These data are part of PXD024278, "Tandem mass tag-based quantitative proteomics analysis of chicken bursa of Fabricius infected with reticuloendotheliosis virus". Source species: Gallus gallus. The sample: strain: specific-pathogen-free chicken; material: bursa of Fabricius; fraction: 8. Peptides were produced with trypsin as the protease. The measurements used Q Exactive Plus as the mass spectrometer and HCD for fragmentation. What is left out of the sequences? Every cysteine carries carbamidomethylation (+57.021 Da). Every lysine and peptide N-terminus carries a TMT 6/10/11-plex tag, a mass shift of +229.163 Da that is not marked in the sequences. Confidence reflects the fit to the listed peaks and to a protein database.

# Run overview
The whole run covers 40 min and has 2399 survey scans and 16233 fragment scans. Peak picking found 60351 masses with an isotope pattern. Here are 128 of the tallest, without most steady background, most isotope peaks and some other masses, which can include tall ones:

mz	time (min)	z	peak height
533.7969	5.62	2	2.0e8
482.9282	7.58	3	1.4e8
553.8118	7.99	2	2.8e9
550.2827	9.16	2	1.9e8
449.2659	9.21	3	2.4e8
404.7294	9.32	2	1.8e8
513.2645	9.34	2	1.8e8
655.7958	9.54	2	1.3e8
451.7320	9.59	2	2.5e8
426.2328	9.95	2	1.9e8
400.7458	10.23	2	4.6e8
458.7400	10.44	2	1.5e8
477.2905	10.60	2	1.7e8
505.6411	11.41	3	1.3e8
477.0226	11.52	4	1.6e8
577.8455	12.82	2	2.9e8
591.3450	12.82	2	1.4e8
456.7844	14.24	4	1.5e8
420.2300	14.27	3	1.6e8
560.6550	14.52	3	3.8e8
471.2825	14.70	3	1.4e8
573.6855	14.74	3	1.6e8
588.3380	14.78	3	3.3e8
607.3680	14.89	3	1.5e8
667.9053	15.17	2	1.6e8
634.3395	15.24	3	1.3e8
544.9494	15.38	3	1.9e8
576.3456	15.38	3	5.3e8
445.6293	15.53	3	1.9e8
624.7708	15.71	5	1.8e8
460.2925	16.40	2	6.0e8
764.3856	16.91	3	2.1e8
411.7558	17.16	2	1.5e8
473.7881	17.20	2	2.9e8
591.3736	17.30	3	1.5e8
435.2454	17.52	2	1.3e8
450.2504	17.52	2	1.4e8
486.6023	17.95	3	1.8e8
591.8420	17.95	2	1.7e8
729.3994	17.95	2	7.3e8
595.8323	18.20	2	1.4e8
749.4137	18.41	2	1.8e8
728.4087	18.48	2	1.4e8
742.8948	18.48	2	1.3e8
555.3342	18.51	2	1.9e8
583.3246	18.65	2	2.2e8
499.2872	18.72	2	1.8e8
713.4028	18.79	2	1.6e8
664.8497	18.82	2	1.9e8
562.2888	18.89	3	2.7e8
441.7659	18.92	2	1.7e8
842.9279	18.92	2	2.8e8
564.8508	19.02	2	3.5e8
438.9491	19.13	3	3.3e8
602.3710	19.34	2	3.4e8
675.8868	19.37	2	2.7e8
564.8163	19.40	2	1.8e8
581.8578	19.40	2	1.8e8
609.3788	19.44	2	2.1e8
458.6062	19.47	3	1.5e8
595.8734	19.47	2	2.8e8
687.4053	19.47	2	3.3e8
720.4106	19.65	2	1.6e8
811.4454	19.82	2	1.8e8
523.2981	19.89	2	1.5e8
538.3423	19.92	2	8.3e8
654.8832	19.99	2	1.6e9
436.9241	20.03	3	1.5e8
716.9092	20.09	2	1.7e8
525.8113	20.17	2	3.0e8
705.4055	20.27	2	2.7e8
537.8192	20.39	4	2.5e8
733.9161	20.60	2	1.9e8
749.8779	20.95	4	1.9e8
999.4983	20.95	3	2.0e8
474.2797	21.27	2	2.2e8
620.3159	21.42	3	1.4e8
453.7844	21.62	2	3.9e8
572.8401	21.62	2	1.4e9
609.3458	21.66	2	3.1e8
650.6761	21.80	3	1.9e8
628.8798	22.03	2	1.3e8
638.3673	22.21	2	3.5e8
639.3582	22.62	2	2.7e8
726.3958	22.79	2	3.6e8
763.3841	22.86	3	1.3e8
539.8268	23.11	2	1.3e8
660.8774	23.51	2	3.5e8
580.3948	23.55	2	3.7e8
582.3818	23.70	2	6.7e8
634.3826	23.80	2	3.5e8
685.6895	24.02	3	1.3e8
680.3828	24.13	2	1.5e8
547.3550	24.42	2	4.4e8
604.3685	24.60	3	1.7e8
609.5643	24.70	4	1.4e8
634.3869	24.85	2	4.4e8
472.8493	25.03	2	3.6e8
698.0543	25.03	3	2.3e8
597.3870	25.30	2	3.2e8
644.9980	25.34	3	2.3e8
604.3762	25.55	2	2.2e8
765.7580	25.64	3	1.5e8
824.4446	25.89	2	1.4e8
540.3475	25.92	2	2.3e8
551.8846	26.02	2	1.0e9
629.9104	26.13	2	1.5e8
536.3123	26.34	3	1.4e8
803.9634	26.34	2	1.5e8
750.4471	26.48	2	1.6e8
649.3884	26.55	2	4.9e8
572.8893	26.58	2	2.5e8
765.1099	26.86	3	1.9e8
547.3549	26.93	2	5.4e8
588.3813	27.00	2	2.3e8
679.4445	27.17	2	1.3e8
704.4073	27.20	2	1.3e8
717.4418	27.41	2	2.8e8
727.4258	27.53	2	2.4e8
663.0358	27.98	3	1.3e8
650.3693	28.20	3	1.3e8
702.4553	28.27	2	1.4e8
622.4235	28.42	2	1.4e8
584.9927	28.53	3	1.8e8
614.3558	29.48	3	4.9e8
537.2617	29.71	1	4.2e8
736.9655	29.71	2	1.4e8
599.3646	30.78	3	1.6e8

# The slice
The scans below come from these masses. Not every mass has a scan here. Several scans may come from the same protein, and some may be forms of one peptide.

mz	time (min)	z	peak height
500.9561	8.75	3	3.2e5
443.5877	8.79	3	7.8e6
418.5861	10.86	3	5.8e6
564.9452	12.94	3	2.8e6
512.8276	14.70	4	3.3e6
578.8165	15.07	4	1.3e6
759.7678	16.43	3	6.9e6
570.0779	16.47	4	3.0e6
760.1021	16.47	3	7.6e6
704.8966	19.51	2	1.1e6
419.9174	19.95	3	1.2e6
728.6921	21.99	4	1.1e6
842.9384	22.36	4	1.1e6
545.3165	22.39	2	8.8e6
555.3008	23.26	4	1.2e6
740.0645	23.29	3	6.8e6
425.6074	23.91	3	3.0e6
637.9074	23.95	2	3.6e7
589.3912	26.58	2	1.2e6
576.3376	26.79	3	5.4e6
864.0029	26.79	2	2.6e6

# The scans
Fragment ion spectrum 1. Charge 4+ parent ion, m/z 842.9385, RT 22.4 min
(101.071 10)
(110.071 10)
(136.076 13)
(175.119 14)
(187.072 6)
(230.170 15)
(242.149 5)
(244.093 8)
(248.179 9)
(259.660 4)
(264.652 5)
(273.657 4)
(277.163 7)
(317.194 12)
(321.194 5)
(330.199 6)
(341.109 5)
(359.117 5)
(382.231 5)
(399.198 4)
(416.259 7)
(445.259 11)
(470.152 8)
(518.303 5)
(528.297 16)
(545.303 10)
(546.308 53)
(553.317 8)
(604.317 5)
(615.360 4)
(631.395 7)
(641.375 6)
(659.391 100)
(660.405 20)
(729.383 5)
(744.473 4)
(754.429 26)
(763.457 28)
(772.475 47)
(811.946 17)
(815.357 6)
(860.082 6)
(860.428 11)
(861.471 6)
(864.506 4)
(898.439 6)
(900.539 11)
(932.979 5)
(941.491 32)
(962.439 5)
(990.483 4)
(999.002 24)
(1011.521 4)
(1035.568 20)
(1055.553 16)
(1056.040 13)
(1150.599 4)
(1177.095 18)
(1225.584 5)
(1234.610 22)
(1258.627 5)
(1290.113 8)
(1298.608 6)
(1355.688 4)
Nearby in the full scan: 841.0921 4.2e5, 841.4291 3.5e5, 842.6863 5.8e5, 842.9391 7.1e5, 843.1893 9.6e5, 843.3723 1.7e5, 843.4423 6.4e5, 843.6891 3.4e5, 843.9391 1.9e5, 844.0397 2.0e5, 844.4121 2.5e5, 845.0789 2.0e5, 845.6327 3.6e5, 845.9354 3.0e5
Suggested sequence: SQTLIQN[Deamidated]GGEIDCVDKDGNTPLHVAAR at M+1 (0.90)
Interpreted peaks: 659.391: b4, 546.308: b3, 772.475: b5, 941.491: y15++, 763.457: y7, 754.429: y12++, 999.002: y16++, 1234.610: y21++, 1035.568: y10, 1177.095: y20++, 811.946: y13++, 528.297: b3-H2O, 1055.553: y17++, 230.170: intact tag, 175.119: y1, 317.194: y3, 900.539: b6, 445.259: b2, 110.071: imm. H, 101.071: imm. Q, 1290.113: y22-NH3++, 244.093: internal QN[Deamidated], 553.317: y5, 277.163: y5++, 416.259: y4, 631.395: a4, 861.471: y14++, 187.072: internal GE, 641.375: b4-H2O, 359.117: internal N[Deamidated]GGE, 382.231: y7++, 1258.627: b10, 1225.584: y21-H2O++, 932.979: y15-NH3++, 242.149: internal IQ, 864.506: y8, 990.483: y16-NH3++, 1150.599: y11

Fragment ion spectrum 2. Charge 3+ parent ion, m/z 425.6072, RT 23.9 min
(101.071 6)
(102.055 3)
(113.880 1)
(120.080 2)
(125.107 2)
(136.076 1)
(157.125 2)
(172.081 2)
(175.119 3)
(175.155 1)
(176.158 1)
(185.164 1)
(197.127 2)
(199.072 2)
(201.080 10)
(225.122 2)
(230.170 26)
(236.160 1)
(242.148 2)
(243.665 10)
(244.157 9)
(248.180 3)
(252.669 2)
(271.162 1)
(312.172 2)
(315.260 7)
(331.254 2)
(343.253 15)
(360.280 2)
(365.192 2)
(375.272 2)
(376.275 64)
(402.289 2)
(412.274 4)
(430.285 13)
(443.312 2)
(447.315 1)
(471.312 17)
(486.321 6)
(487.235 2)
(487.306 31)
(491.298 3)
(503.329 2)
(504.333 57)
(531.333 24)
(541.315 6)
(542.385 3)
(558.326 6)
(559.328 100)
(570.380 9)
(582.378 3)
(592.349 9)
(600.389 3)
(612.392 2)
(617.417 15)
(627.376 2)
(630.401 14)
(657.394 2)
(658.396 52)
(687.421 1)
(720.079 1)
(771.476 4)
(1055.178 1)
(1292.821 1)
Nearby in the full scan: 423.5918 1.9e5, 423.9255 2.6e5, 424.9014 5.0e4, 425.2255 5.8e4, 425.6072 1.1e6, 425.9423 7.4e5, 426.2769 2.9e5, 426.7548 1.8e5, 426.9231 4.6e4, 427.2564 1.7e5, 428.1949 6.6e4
Suggested sequence: ISEVLQK (0.90); alternatively LSEVLQK (0.10)
I/L variants: identical fragment masses.
Interpreted peaks (first sequence): 559.328: b3, 376.275: y1, 504.333: y2, 658.396: b4, 487.306: y2-NH3, 230.170: intact tag, 531.333: a3, 343.253: b1, 617.417: y3, 630.401: a4, 430.285: b2, 244.157: y2-NH3++, 315.260: a1, 541.315: b3-H2O, 486.321: y2-H2O, 101.071: imm. Q, 771.476: b5, 412.274: b2-H2O, 102.055: imm. E, 600.389: y3-NH3, 252.669: y2++, 242.148: internal LQ, 402.289: a2

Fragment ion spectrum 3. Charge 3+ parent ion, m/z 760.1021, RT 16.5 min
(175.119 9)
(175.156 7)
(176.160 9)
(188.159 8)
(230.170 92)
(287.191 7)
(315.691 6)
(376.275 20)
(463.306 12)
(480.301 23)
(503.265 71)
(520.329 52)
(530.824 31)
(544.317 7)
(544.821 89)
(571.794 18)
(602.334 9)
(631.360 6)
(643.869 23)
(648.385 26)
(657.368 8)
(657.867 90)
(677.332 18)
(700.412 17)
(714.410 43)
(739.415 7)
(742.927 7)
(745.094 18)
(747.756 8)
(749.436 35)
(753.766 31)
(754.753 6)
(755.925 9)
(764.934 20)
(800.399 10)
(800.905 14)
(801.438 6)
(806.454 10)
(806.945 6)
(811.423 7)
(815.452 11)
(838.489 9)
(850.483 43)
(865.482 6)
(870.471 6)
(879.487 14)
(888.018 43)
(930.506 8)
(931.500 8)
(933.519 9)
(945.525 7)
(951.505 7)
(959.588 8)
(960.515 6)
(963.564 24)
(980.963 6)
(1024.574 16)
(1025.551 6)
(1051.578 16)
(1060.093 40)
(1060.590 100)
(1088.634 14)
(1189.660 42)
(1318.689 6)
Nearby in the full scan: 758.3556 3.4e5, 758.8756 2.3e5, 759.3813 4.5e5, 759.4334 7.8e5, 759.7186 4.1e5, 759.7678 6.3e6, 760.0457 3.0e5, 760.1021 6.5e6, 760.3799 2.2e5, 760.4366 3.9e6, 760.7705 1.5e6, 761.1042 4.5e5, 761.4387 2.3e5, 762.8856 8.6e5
Suggested sequence: GTDVKEPEITTQGSK at M+1 (0.99)
Interpreted peaks: 230.170: intact tag, 657.867: b8++, 544.821: b6++, 503.265: b3, 520.329: y3, 850.483: y6, 714.410: b9++, 888.018: y12++, 1189.660: y9, 749.436: y5, 753.766: prec-H2O+++, 648.385: y4, 963.564: y7, 480.301: b5++, 764.934: b10++, 376.275: y1, 1088.634: b6, 879.487: b12++, 463.306: y2, 815.452: b11++, 806.454: b11-H2O++, 755.925: b10-H2O++, 602.334: b4, 838.489: y11++, 959.588: b5, 945.525: y13++, 951.505: b14++, 287.191: b1, 631.360: y4-NH3, 806.945: b11-NH3++, 315.691: y4-H2O++

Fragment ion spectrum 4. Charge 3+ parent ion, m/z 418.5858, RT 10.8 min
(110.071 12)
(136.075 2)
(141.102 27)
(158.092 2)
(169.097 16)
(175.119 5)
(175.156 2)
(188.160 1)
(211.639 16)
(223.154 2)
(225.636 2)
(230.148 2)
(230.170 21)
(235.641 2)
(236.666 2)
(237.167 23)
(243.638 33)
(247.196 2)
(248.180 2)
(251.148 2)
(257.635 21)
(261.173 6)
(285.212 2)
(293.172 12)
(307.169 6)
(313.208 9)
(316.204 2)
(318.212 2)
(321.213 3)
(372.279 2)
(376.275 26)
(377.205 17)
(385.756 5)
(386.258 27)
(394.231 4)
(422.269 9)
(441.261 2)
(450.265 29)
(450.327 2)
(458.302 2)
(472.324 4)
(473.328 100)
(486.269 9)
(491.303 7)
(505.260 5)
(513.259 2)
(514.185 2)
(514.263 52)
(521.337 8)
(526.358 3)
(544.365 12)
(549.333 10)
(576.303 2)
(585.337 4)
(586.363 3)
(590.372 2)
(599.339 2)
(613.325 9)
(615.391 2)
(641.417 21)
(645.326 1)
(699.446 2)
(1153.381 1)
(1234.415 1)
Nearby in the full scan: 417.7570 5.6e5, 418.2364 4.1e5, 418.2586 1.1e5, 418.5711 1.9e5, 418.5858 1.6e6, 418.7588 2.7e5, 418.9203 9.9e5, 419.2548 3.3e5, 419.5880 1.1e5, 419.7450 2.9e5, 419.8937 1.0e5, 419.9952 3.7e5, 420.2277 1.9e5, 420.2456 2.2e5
Suggested sequence: M[Oxidation]HVPAPK (0.99)
Interpreted peaks: 473.328: y2, 514.263: b2, 450.265: b2-CH4SO, 141.102: internal PA-CO, 376.275: y1, 237.167: y2++, 641.417: y4, 230.170: intact tag, 257.635: b2++, 377.205: b1, 169.097: internal PA, 110.071: imm. H, 544.365: y3, 549.333: b3-CH4SO, 486.269: a2, 307.169: b3++, 585.337: a3, 321.213: y4++, 526.358: y3-H2O

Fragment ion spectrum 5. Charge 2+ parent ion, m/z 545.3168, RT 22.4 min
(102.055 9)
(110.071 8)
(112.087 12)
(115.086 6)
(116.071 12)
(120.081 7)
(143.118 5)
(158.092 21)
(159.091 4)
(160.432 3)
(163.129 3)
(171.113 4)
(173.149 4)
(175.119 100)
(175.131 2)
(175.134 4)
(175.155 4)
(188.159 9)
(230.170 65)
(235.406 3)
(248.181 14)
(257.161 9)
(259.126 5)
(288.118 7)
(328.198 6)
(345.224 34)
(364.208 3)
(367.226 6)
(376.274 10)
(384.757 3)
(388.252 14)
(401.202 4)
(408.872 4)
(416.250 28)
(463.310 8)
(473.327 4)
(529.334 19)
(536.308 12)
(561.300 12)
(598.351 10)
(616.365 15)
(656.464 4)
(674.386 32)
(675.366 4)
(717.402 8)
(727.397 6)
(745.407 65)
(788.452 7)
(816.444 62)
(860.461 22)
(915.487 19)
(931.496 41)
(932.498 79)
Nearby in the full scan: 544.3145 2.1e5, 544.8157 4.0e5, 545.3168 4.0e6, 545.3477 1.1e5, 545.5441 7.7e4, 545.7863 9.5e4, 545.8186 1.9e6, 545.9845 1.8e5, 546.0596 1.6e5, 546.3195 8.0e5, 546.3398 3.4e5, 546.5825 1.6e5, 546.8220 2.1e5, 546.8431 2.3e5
Suggested sequence: WLSEAVR (0.99)
Interpreted peaks: 175.119: y1, 230.170: intact tag, 745.407: b4, 816.444: b5, 345.224: y3, 674.386: y6, 416.250: b1, 158.092: y1-NH3, 529.334: b2, 616.365: b3, 388.252: a1, 536.308: prec-H2O++, 112.087: imm. R-NH3, 561.300: y5, 598.351: b3-H2O, 102.055: imm. E, 257.161: y2-NH3, 288.118: internal SEA, 788.452: a5, 328.198: y3-NH3, 727.397: b4-H2O, 143.118: internal AV-CO, 159.091: imm. W, 171.113: internal AV, 401.202: internal LSEA

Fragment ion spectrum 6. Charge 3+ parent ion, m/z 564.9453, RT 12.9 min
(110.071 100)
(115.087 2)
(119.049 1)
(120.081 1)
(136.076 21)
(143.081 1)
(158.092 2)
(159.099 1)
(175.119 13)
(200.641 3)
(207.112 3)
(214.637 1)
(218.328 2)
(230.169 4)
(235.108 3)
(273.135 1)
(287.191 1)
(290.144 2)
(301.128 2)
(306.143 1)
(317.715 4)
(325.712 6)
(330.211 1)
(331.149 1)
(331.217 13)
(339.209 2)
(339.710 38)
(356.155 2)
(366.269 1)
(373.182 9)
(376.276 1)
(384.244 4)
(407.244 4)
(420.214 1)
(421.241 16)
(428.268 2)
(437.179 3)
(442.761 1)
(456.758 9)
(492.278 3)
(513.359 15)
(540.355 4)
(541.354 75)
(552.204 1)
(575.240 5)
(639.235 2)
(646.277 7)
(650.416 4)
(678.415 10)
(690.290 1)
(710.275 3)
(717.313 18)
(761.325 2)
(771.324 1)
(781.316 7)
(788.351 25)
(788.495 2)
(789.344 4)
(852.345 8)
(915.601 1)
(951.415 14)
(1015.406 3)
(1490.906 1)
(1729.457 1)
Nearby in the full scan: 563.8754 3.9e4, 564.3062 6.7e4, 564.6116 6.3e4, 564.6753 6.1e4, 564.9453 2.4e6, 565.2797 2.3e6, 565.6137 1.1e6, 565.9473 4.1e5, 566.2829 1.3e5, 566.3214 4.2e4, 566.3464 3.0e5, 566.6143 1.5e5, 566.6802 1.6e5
Suggested sequence: TPLHYAAASDM[Oxidation]DR (0.99)
Interpreted peaks: 110.071: imm. H, 541.354: b3, 339.710: b4++, 788.351: y8-CH4SO, 136.076: imm. Y, 717.313: y7-CH4SO, 421.241: b5++, 513.359: a3, 951.415: y9-CH4SO, 175.119: y1, 331.217: b1, 678.415: b4, 456.758: b6++, 373.182: y3-CH4SO, 852.345: y8, 646.277: y6-CH4SO, 781.316: y7, 575.240: y5-CH4SO, 650.416: a4, 230.169: intact tag, 1015.406: y9, 710.275: y6, 235.108: internal YA, 437.179: y3, 207.112: internal YA-CO, 492.278: b7++, 301.128: internal HY, 428.268: b2, 158.092: y1-NH3, 290.144: y2, 639.235: y5, 115.087: internal AA-CO, 552.204: y4, 273.135: internal HY-CO, 143.081: internal AA, 306.143: internal YAA

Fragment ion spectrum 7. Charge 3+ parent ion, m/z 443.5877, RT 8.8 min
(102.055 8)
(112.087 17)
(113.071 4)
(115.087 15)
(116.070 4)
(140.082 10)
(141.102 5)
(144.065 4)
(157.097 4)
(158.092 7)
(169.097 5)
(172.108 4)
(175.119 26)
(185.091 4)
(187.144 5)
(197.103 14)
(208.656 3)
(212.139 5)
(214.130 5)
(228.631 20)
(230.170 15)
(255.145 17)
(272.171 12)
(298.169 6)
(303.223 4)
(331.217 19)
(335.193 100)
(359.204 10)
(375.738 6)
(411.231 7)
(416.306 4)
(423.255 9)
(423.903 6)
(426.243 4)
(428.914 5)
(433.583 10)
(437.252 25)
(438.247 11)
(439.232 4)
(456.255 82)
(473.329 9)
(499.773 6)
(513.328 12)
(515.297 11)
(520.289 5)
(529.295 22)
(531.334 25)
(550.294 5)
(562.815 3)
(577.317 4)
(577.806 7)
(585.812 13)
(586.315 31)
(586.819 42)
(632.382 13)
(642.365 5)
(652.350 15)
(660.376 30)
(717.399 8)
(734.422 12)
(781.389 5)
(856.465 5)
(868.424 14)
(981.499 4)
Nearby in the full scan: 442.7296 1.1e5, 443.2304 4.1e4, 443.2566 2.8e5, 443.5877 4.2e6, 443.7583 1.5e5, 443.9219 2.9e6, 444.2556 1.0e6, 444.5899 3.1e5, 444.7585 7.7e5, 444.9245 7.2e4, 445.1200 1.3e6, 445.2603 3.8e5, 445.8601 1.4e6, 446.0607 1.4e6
Suggested sequence: TISEGRPSPR (0.99)
Interpreted peaks: 335.193: y6++, 456.255: y4, 660.376: b4, 175.119: y1, 437.252: b6++, 531.334: b3, 529.295: b8++, 228.631: y4++, 331.217: b1, 255.145: y2-NH3, 112.087: imm. R-NH3, 652.350: y6-NH3, 230.170: intact tag, 868.424: y8-NH3, 632.382: a4, 513.328: b3-H2O, 272.171: y2, 438.247: y4-H2O, 359.204: y3, 102.055: imm. E, 717.399: b5, 158.092: y1-NH3, 499.773: y9++, 298.169: y5-NH3++, 642.365: b4-H2O, 520.289: b8-H2O++, 856.465: b6-NH3, 214.130: internal GR, 781.389: y7-NH3, 416.306: a2, 303.223: a1, 157.097: internal PS-CO, 439.232: y4-NH3, 185.091: internal PS

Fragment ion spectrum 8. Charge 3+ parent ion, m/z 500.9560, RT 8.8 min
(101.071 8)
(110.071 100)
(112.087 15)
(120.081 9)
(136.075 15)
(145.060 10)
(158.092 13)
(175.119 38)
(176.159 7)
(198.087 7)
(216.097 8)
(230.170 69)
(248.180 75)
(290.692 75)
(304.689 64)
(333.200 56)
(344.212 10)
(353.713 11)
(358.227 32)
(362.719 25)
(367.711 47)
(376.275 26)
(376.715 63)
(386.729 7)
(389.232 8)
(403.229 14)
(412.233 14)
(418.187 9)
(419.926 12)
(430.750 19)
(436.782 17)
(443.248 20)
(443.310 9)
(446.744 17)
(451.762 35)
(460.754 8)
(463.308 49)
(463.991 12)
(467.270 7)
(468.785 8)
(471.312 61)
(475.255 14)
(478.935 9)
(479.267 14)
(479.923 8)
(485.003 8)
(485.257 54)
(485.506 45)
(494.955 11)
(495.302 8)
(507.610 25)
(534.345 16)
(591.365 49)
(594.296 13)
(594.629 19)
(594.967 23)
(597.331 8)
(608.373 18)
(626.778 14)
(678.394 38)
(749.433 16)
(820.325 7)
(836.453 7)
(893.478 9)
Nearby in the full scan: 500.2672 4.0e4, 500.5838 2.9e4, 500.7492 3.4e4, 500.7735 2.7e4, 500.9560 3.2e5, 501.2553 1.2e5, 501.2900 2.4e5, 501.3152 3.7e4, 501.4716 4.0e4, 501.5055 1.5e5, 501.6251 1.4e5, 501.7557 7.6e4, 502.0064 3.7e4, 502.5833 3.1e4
Suggested sequence: QLHGSASGASK (0.99)
Interpreted peaks: 110.071: imm. H, 230.170: intact tag, 304.689: b3++, 376.715: b5++, 471.312: b2, 333.200: b4++, 591.365: y4, 463.308: y2, 367.711: b5-H2O++, 678.394: y5, 358.227: b1, 376.275: y1, 608.373: b3, 446.744: b7-H2O++, 749.433: y6, 534.345: y3, 475.255: b8-H2O++, 403.229: b6-H2O++, 412.233: b6++, 494.955: prec-H2O+++, 145.060: internal GS, 443.310: a2, 893.478: y8, 216.097: internal GSA, 101.071: imm. Q, 836.453: y7, 198.087: internal GSA-H2O

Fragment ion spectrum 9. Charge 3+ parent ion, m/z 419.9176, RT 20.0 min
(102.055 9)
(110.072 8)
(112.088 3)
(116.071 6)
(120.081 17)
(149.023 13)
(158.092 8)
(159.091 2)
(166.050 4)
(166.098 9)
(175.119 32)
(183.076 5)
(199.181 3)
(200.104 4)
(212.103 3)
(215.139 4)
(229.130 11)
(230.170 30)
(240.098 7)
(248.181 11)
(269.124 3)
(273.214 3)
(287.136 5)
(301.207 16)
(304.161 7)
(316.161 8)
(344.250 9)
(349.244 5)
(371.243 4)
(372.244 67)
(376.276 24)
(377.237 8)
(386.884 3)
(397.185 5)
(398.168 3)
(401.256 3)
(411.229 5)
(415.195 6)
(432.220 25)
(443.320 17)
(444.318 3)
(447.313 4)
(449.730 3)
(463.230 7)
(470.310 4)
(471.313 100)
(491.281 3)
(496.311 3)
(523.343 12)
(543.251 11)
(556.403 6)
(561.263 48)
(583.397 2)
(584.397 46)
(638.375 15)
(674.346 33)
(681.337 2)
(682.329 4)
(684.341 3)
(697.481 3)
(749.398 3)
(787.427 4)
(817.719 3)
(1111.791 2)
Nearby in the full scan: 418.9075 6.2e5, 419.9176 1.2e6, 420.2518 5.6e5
Suggested sequence: not identified

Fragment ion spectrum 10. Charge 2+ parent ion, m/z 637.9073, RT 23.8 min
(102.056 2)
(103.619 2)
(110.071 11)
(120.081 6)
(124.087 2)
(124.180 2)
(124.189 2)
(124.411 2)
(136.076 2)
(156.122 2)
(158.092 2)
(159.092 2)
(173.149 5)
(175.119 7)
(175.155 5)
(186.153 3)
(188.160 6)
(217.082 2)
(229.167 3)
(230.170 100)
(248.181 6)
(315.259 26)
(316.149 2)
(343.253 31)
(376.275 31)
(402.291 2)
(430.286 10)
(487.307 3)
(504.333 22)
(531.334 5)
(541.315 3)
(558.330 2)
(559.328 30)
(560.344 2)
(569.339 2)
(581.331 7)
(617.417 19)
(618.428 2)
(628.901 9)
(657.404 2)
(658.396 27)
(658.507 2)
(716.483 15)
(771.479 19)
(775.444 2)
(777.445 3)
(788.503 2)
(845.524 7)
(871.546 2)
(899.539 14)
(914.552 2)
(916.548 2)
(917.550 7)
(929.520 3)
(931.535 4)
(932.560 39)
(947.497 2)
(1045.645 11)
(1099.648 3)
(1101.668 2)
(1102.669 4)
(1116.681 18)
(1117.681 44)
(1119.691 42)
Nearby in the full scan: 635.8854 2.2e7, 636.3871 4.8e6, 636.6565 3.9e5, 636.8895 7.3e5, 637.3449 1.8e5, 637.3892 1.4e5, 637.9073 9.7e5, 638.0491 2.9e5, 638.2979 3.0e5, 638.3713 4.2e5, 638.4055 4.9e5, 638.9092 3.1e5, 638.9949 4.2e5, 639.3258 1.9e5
Same neutral mass as scan 2, in a different charge state and at about the same time. The peaks in common include that scan's b1, b2, b3, b4, b5, y1, y2 and y3.
Suggested sequence: ISEVLQK (0.90); alternatively LSEVLQK (0.10)
I/L variants: identical fragment masses.
Interpreted peaks (first sequence): 230.170: intact tag, 932.560: y6, 376.275: y1, 343.253: b1, 559.328: b3, 658.396: b4, 315.259: a1, 504.333: y2, 771.479: b5, 617.417: y3, 716.483: y4, 899.539: b6, 430.286: b2, 628.901: prec-H2O++, 845.524: y5, 531.334: a3, 487.307: y2-NH3, 541.315: b3-H2O, 871.546: a6, 316.149: internal SEV, 217.082: internal SE, 914.552: y6-H2O, 402.291: a2, 102.056: imm. E

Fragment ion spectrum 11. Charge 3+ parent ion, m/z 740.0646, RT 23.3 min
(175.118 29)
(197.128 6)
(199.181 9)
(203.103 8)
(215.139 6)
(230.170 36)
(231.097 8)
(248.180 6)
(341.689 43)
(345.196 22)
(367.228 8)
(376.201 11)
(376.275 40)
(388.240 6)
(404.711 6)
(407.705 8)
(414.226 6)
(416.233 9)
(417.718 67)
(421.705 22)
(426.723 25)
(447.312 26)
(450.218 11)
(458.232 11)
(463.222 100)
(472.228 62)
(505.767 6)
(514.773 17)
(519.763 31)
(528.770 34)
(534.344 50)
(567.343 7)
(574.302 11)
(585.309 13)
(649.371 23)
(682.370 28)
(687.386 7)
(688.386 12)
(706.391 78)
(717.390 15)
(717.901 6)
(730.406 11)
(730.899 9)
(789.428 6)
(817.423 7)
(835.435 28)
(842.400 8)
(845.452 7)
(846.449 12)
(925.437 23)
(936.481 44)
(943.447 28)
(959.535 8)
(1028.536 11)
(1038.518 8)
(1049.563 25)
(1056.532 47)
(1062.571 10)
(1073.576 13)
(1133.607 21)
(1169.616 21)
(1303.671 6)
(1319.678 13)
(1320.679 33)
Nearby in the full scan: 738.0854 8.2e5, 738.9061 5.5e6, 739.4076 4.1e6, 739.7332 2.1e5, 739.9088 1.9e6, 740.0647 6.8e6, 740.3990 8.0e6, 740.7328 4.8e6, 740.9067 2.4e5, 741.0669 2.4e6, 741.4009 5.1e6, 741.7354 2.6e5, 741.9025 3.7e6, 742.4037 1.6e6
Suggested sequence: HSLDCTLILTEGDSAK (0.99)
Interpreted peaks: 463.222: b6-H2O++, 706.391: y5, 472.228: b6++, 534.344: y3, 1056.532: b7, 936.481: y7, 341.689: b4++, 376.275: y1, 230.170: intact tag, 528.770: b7++, 519.763: b7-H2O++, 835.435: y6, 682.370: b4, 943.447: b6, 447.312: y2, 1049.563: y8, 649.371: y4, 925.437: b6-H2O, 421.705: b5++, 1169.616: b8, 585.309: b8++, 688.386: y5-H2O, 1028.536: a7, 842.400: b5, 1038.518: b7-H2O, 203.103: internal TE-CO, 367.228: b1, 231.097: internal TE, 817.423: y6-H2O, 567.343: b3, 197.128: internal TL-H2O, 215.139: internal TL

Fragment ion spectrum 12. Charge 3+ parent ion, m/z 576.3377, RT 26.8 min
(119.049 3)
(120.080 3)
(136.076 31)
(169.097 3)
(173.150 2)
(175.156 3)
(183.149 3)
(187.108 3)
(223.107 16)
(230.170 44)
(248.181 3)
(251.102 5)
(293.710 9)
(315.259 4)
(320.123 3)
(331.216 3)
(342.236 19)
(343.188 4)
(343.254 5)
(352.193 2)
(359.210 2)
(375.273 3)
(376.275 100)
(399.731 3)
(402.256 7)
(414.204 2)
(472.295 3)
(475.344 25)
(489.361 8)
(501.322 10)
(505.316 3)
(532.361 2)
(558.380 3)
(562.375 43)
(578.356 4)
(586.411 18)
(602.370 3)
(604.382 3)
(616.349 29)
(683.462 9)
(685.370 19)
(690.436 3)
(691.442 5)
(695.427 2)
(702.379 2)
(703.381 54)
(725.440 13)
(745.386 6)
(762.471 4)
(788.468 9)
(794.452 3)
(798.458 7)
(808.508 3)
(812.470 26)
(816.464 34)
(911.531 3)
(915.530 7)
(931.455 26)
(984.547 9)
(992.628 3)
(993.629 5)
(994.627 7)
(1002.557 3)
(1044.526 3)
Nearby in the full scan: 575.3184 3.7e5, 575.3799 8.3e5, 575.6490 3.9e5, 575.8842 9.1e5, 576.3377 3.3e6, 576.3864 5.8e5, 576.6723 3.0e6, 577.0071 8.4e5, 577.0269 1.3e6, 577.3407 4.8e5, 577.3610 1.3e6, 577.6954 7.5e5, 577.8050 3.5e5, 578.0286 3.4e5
Suggested sequence: TAVDSLVSYSVK (0.99)
Interpreted peaks: 376.275: y1, 703.381: b5, 230.170: intact tag, 562.375: y3, 816.464: b6, 136.076: imm. Y, 616.349: b4, 812.470: y5, 475.344: y2, 685.370: b5-H2O, 223.107: internal SY-CO, 725.440: y4, 501.322: b3, 984.547: b8-H2O, 788.468: a6, 915.530: b7, 798.458: b6-H2O, 402.256: b2, 251.102: internal SY, 331.216: b1, 187.108: internal VS, 1002.557: b8, 794.452: y5-H2O, 169.097: internal VS-H2O, 911.531: y6

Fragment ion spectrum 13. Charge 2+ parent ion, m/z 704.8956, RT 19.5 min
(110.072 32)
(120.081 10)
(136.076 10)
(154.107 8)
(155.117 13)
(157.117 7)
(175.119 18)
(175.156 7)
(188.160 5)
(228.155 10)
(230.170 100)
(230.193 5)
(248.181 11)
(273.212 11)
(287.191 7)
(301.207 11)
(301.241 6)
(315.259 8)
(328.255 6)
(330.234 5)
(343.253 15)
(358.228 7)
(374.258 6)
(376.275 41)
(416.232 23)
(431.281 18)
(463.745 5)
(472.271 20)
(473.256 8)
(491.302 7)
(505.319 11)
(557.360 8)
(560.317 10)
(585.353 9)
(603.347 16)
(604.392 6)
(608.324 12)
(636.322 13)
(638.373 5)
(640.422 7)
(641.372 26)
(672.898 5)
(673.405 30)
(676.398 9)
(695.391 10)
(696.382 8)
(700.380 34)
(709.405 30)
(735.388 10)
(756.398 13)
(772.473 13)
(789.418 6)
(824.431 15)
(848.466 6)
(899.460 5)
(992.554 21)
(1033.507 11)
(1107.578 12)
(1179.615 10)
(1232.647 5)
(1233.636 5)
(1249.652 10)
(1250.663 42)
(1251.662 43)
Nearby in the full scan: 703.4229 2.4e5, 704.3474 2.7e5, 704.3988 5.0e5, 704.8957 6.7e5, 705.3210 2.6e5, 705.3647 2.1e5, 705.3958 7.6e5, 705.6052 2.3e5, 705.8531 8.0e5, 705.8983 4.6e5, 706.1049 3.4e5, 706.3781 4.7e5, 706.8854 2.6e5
Suggested sequence: GANIN[Deamidated]AFDK (0.99)
Interpreted peaks: 230.170: intact tag, 376.275: y1, 700.380: b5, 709.405: y4, 472.271: b3, 824.431: y5, 1033.507: b8, 120.081: imm. F, 585.353: b4, 696.382: prec-NH3++, 557.360: a4, 287.191: b1, 491.302: y2, 358.228: b2, 330.234: a2, 638.373: y3

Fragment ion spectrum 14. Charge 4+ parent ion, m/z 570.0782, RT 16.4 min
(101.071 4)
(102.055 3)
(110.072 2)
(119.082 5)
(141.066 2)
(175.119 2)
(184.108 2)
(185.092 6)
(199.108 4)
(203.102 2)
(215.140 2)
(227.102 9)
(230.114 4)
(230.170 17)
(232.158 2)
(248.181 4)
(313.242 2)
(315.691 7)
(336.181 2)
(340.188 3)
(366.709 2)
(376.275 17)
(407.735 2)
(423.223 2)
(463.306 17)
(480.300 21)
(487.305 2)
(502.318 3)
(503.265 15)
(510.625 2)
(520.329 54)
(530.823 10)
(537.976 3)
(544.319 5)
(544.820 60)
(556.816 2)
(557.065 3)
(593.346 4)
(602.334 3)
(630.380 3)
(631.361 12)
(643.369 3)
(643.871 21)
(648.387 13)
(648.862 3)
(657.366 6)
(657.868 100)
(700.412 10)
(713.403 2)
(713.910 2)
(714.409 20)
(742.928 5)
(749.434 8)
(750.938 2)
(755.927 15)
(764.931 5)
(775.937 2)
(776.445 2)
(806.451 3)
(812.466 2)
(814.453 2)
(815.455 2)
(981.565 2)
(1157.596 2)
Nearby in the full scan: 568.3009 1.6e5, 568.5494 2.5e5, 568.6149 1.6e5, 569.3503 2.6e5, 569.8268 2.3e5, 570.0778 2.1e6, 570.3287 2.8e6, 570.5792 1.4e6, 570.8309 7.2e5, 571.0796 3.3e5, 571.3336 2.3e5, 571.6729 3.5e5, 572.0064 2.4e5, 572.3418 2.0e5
Suggested sequence: GTDVKEPEITTQGSK (0.99)
Interpreted peaks: 657.868: b8++, 544.820: b6++, 520.329: y3, 480.300: b5++, 714.409: b9++, 463.306: y2, 230.170: intact tag, 376.275: y1, 503.265: b3, 755.927: b10-H2O++, 648.387: y4, 631.361: y4-NH3, 227.102: internal EP, 749.434: y5, 315.691: y4-H2O++, 185.092: internal TT-H2O, 764.931: b10++, 101.071: imm. Q, 199.108: internal EP-CO, 593.346: b7++, 230.114: internal TQ, 102.055: imm. E, 602.334: b4, 630.380: y4-H2O, 806.451: b11-H2O++, 648.862: b8-H2O++, 502.318: y3-H2O, 340.188: internal PEI, 815.455: b11++, 487.305: internal KE, 232.158: y2++, 203.102: internal TT, 366.709: y5-NH3++, 713.403: internal KEPE, 215.140: internal IT

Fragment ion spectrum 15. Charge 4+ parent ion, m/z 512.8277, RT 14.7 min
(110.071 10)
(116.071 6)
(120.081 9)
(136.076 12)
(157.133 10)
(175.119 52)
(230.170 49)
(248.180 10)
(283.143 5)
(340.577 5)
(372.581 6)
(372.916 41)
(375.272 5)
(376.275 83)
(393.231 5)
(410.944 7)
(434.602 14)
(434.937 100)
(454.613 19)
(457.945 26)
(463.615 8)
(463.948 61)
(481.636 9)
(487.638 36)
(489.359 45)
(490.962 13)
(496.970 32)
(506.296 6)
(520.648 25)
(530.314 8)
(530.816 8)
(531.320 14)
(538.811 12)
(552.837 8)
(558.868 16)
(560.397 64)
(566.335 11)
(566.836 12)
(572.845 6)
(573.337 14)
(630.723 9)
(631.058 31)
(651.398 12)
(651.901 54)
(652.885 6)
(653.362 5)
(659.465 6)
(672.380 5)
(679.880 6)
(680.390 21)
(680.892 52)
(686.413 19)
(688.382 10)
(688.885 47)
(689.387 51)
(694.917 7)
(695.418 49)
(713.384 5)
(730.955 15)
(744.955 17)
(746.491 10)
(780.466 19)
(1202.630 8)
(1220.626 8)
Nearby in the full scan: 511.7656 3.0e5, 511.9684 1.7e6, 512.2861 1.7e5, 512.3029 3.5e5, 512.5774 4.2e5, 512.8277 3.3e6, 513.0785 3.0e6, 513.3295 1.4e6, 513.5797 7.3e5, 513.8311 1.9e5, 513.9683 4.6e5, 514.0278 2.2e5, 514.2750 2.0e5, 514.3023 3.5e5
Suggested sequence: KKGDADSVAIK (0.99)
Interpreted peaks: 434.937: b6+++, 376.275: y1, 560.397: y3, 463.948: b7+++, 651.901: b6++, 230.170: intact tag, 695.418: b7++, 489.359: y2, 372.916: b4+++, 496.970: b8+++, 520.648: b9+++, 686.413: b7-H2O++, 780.466: b9++, 744.955: b8++, 558.868: b4++, 746.491: y5, 530.314: internal KGD, 659.465: y4

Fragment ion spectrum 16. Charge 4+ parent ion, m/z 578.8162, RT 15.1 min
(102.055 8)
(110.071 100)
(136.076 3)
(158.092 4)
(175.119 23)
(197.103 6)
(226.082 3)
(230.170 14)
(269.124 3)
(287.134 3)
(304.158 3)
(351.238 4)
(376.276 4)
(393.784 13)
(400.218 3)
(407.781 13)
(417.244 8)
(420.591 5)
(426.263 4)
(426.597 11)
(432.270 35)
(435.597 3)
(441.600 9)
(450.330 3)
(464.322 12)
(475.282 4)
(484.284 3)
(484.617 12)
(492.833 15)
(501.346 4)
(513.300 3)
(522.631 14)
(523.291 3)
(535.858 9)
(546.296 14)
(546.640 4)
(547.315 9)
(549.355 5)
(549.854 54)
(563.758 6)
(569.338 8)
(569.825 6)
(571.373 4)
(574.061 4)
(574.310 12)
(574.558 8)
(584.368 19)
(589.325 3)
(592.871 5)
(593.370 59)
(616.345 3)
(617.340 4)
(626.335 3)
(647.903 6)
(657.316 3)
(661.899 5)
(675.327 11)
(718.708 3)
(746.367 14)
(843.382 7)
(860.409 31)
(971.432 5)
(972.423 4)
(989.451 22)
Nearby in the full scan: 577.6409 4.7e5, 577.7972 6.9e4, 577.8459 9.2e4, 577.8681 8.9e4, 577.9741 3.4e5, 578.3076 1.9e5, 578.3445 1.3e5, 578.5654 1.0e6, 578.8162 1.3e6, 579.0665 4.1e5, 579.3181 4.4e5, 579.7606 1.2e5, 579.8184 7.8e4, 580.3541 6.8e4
Suggested sequence: KNILGNSHENAEELER at M+1 (0.99)
Interpreted peaks: 110.071: imm. H, 593.370: b7++, 549.854: b6++, 860.409: y7, 175.119: y1, 989.451: y8, 584.368: b7-H2O++, 492.833: b5++, 522.631: b10+++, 746.367: y6, 230.170: intact tag, 407.781: b3++, 574.310: prec-NH3++++, 464.322: b4++, 484.617: b9+++, 675.327: y5, 441.600: b8+++, 417.244: y3, 102.055: imm. E, 574.558: prec-NH3++++ 13C, 843.382: y7-NH3, 563.758: y9++, 661.899: b8++, 351.238: b2++, 158.092: y1-NH3, 972.423: y8-NH3, 574.061: prec-H2O++++, 657.316: y5-H2O, 304.158: y2, 287.134: y2-NH3, 589.325: b12+++, 400.218: y3-NH3

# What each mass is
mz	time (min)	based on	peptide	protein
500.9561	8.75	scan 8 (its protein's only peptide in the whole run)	QLHGSASGASK	BRWD1 (rests on one peptide)
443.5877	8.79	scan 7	TISEGRPSPR	ARSB
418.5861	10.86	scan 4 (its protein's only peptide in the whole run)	M[Oxidation]HVPAPK	BOP1 (rests on one peptide)
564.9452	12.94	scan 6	TPLHYAAASDM[Oxidation]DR	ANKRD44
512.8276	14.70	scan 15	KKGDADSVAIK	TOP2B
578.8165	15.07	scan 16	KNILGNSHENAEELER at M+1	ANKRD44
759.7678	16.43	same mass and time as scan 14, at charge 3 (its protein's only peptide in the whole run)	GTDVKEPEITTQGSK	MRC2 (rests on one peptide)
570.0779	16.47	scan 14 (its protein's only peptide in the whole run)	GTDVKEPEITTQGSK	MRC2 (rests on one peptide)
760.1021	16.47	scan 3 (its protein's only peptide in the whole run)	GTDVKEPEITTQGSK at M+1	MRC2 (rests on one peptide)
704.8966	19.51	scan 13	GANIN[Deamidated]AFDK	ANKRD44
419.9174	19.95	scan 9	unknown	-
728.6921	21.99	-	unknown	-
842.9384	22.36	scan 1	SQTLIQN[Deamidated]GGEIDCVDKDGNTPLHVAAR at M+1	ANKRD44
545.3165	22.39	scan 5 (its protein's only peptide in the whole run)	WLSEAVR	TST (rests on one peptide)
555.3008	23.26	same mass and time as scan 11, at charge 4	HSLDCTLILTEGDSAK	TOP2B
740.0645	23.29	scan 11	HSLDCTLILTEGDSAK	TOP2B
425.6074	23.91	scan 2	ISEVLQK	Cytoskeleton associated protein 4 (A0A8V0YFA7)
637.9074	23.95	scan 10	ISEVLQK	Cytoskeleton associated protein 4 (A0A8V0YFA7)
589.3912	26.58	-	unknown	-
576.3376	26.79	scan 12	TAVDSLVSYSVK	Cytoskeleton associated protein 4 (A0A8V0YFA7)
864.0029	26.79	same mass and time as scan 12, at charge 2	TAVDSLVSYSVK	Cytoskeleton associated protein 4 (A0A8V0YFA7)

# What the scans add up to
- Scans 1, 6, 13 and 16: 4 peptides of Serine/threonine-protein phosphatase 6 regulatory ankyrin repeat subunit B (ANKRD44, Q5F478). These scans cover residues 163-171, 322-348, 473-485 and 487-502 of its 990 residues.
- Scans 2, 10 and 12: 2 peptides of Cytoskeleton associated protein 4 (A0A8V0YFA7). These scans cover residues 26-32 and 383-394 of its 430 residues.
- Scans 11 and 15: 2 peptides of DNA topoisomerase 2-beta (TOP2B, O42131). These scans cover residues 477-492 and 1267-1277 of its 1627 residues.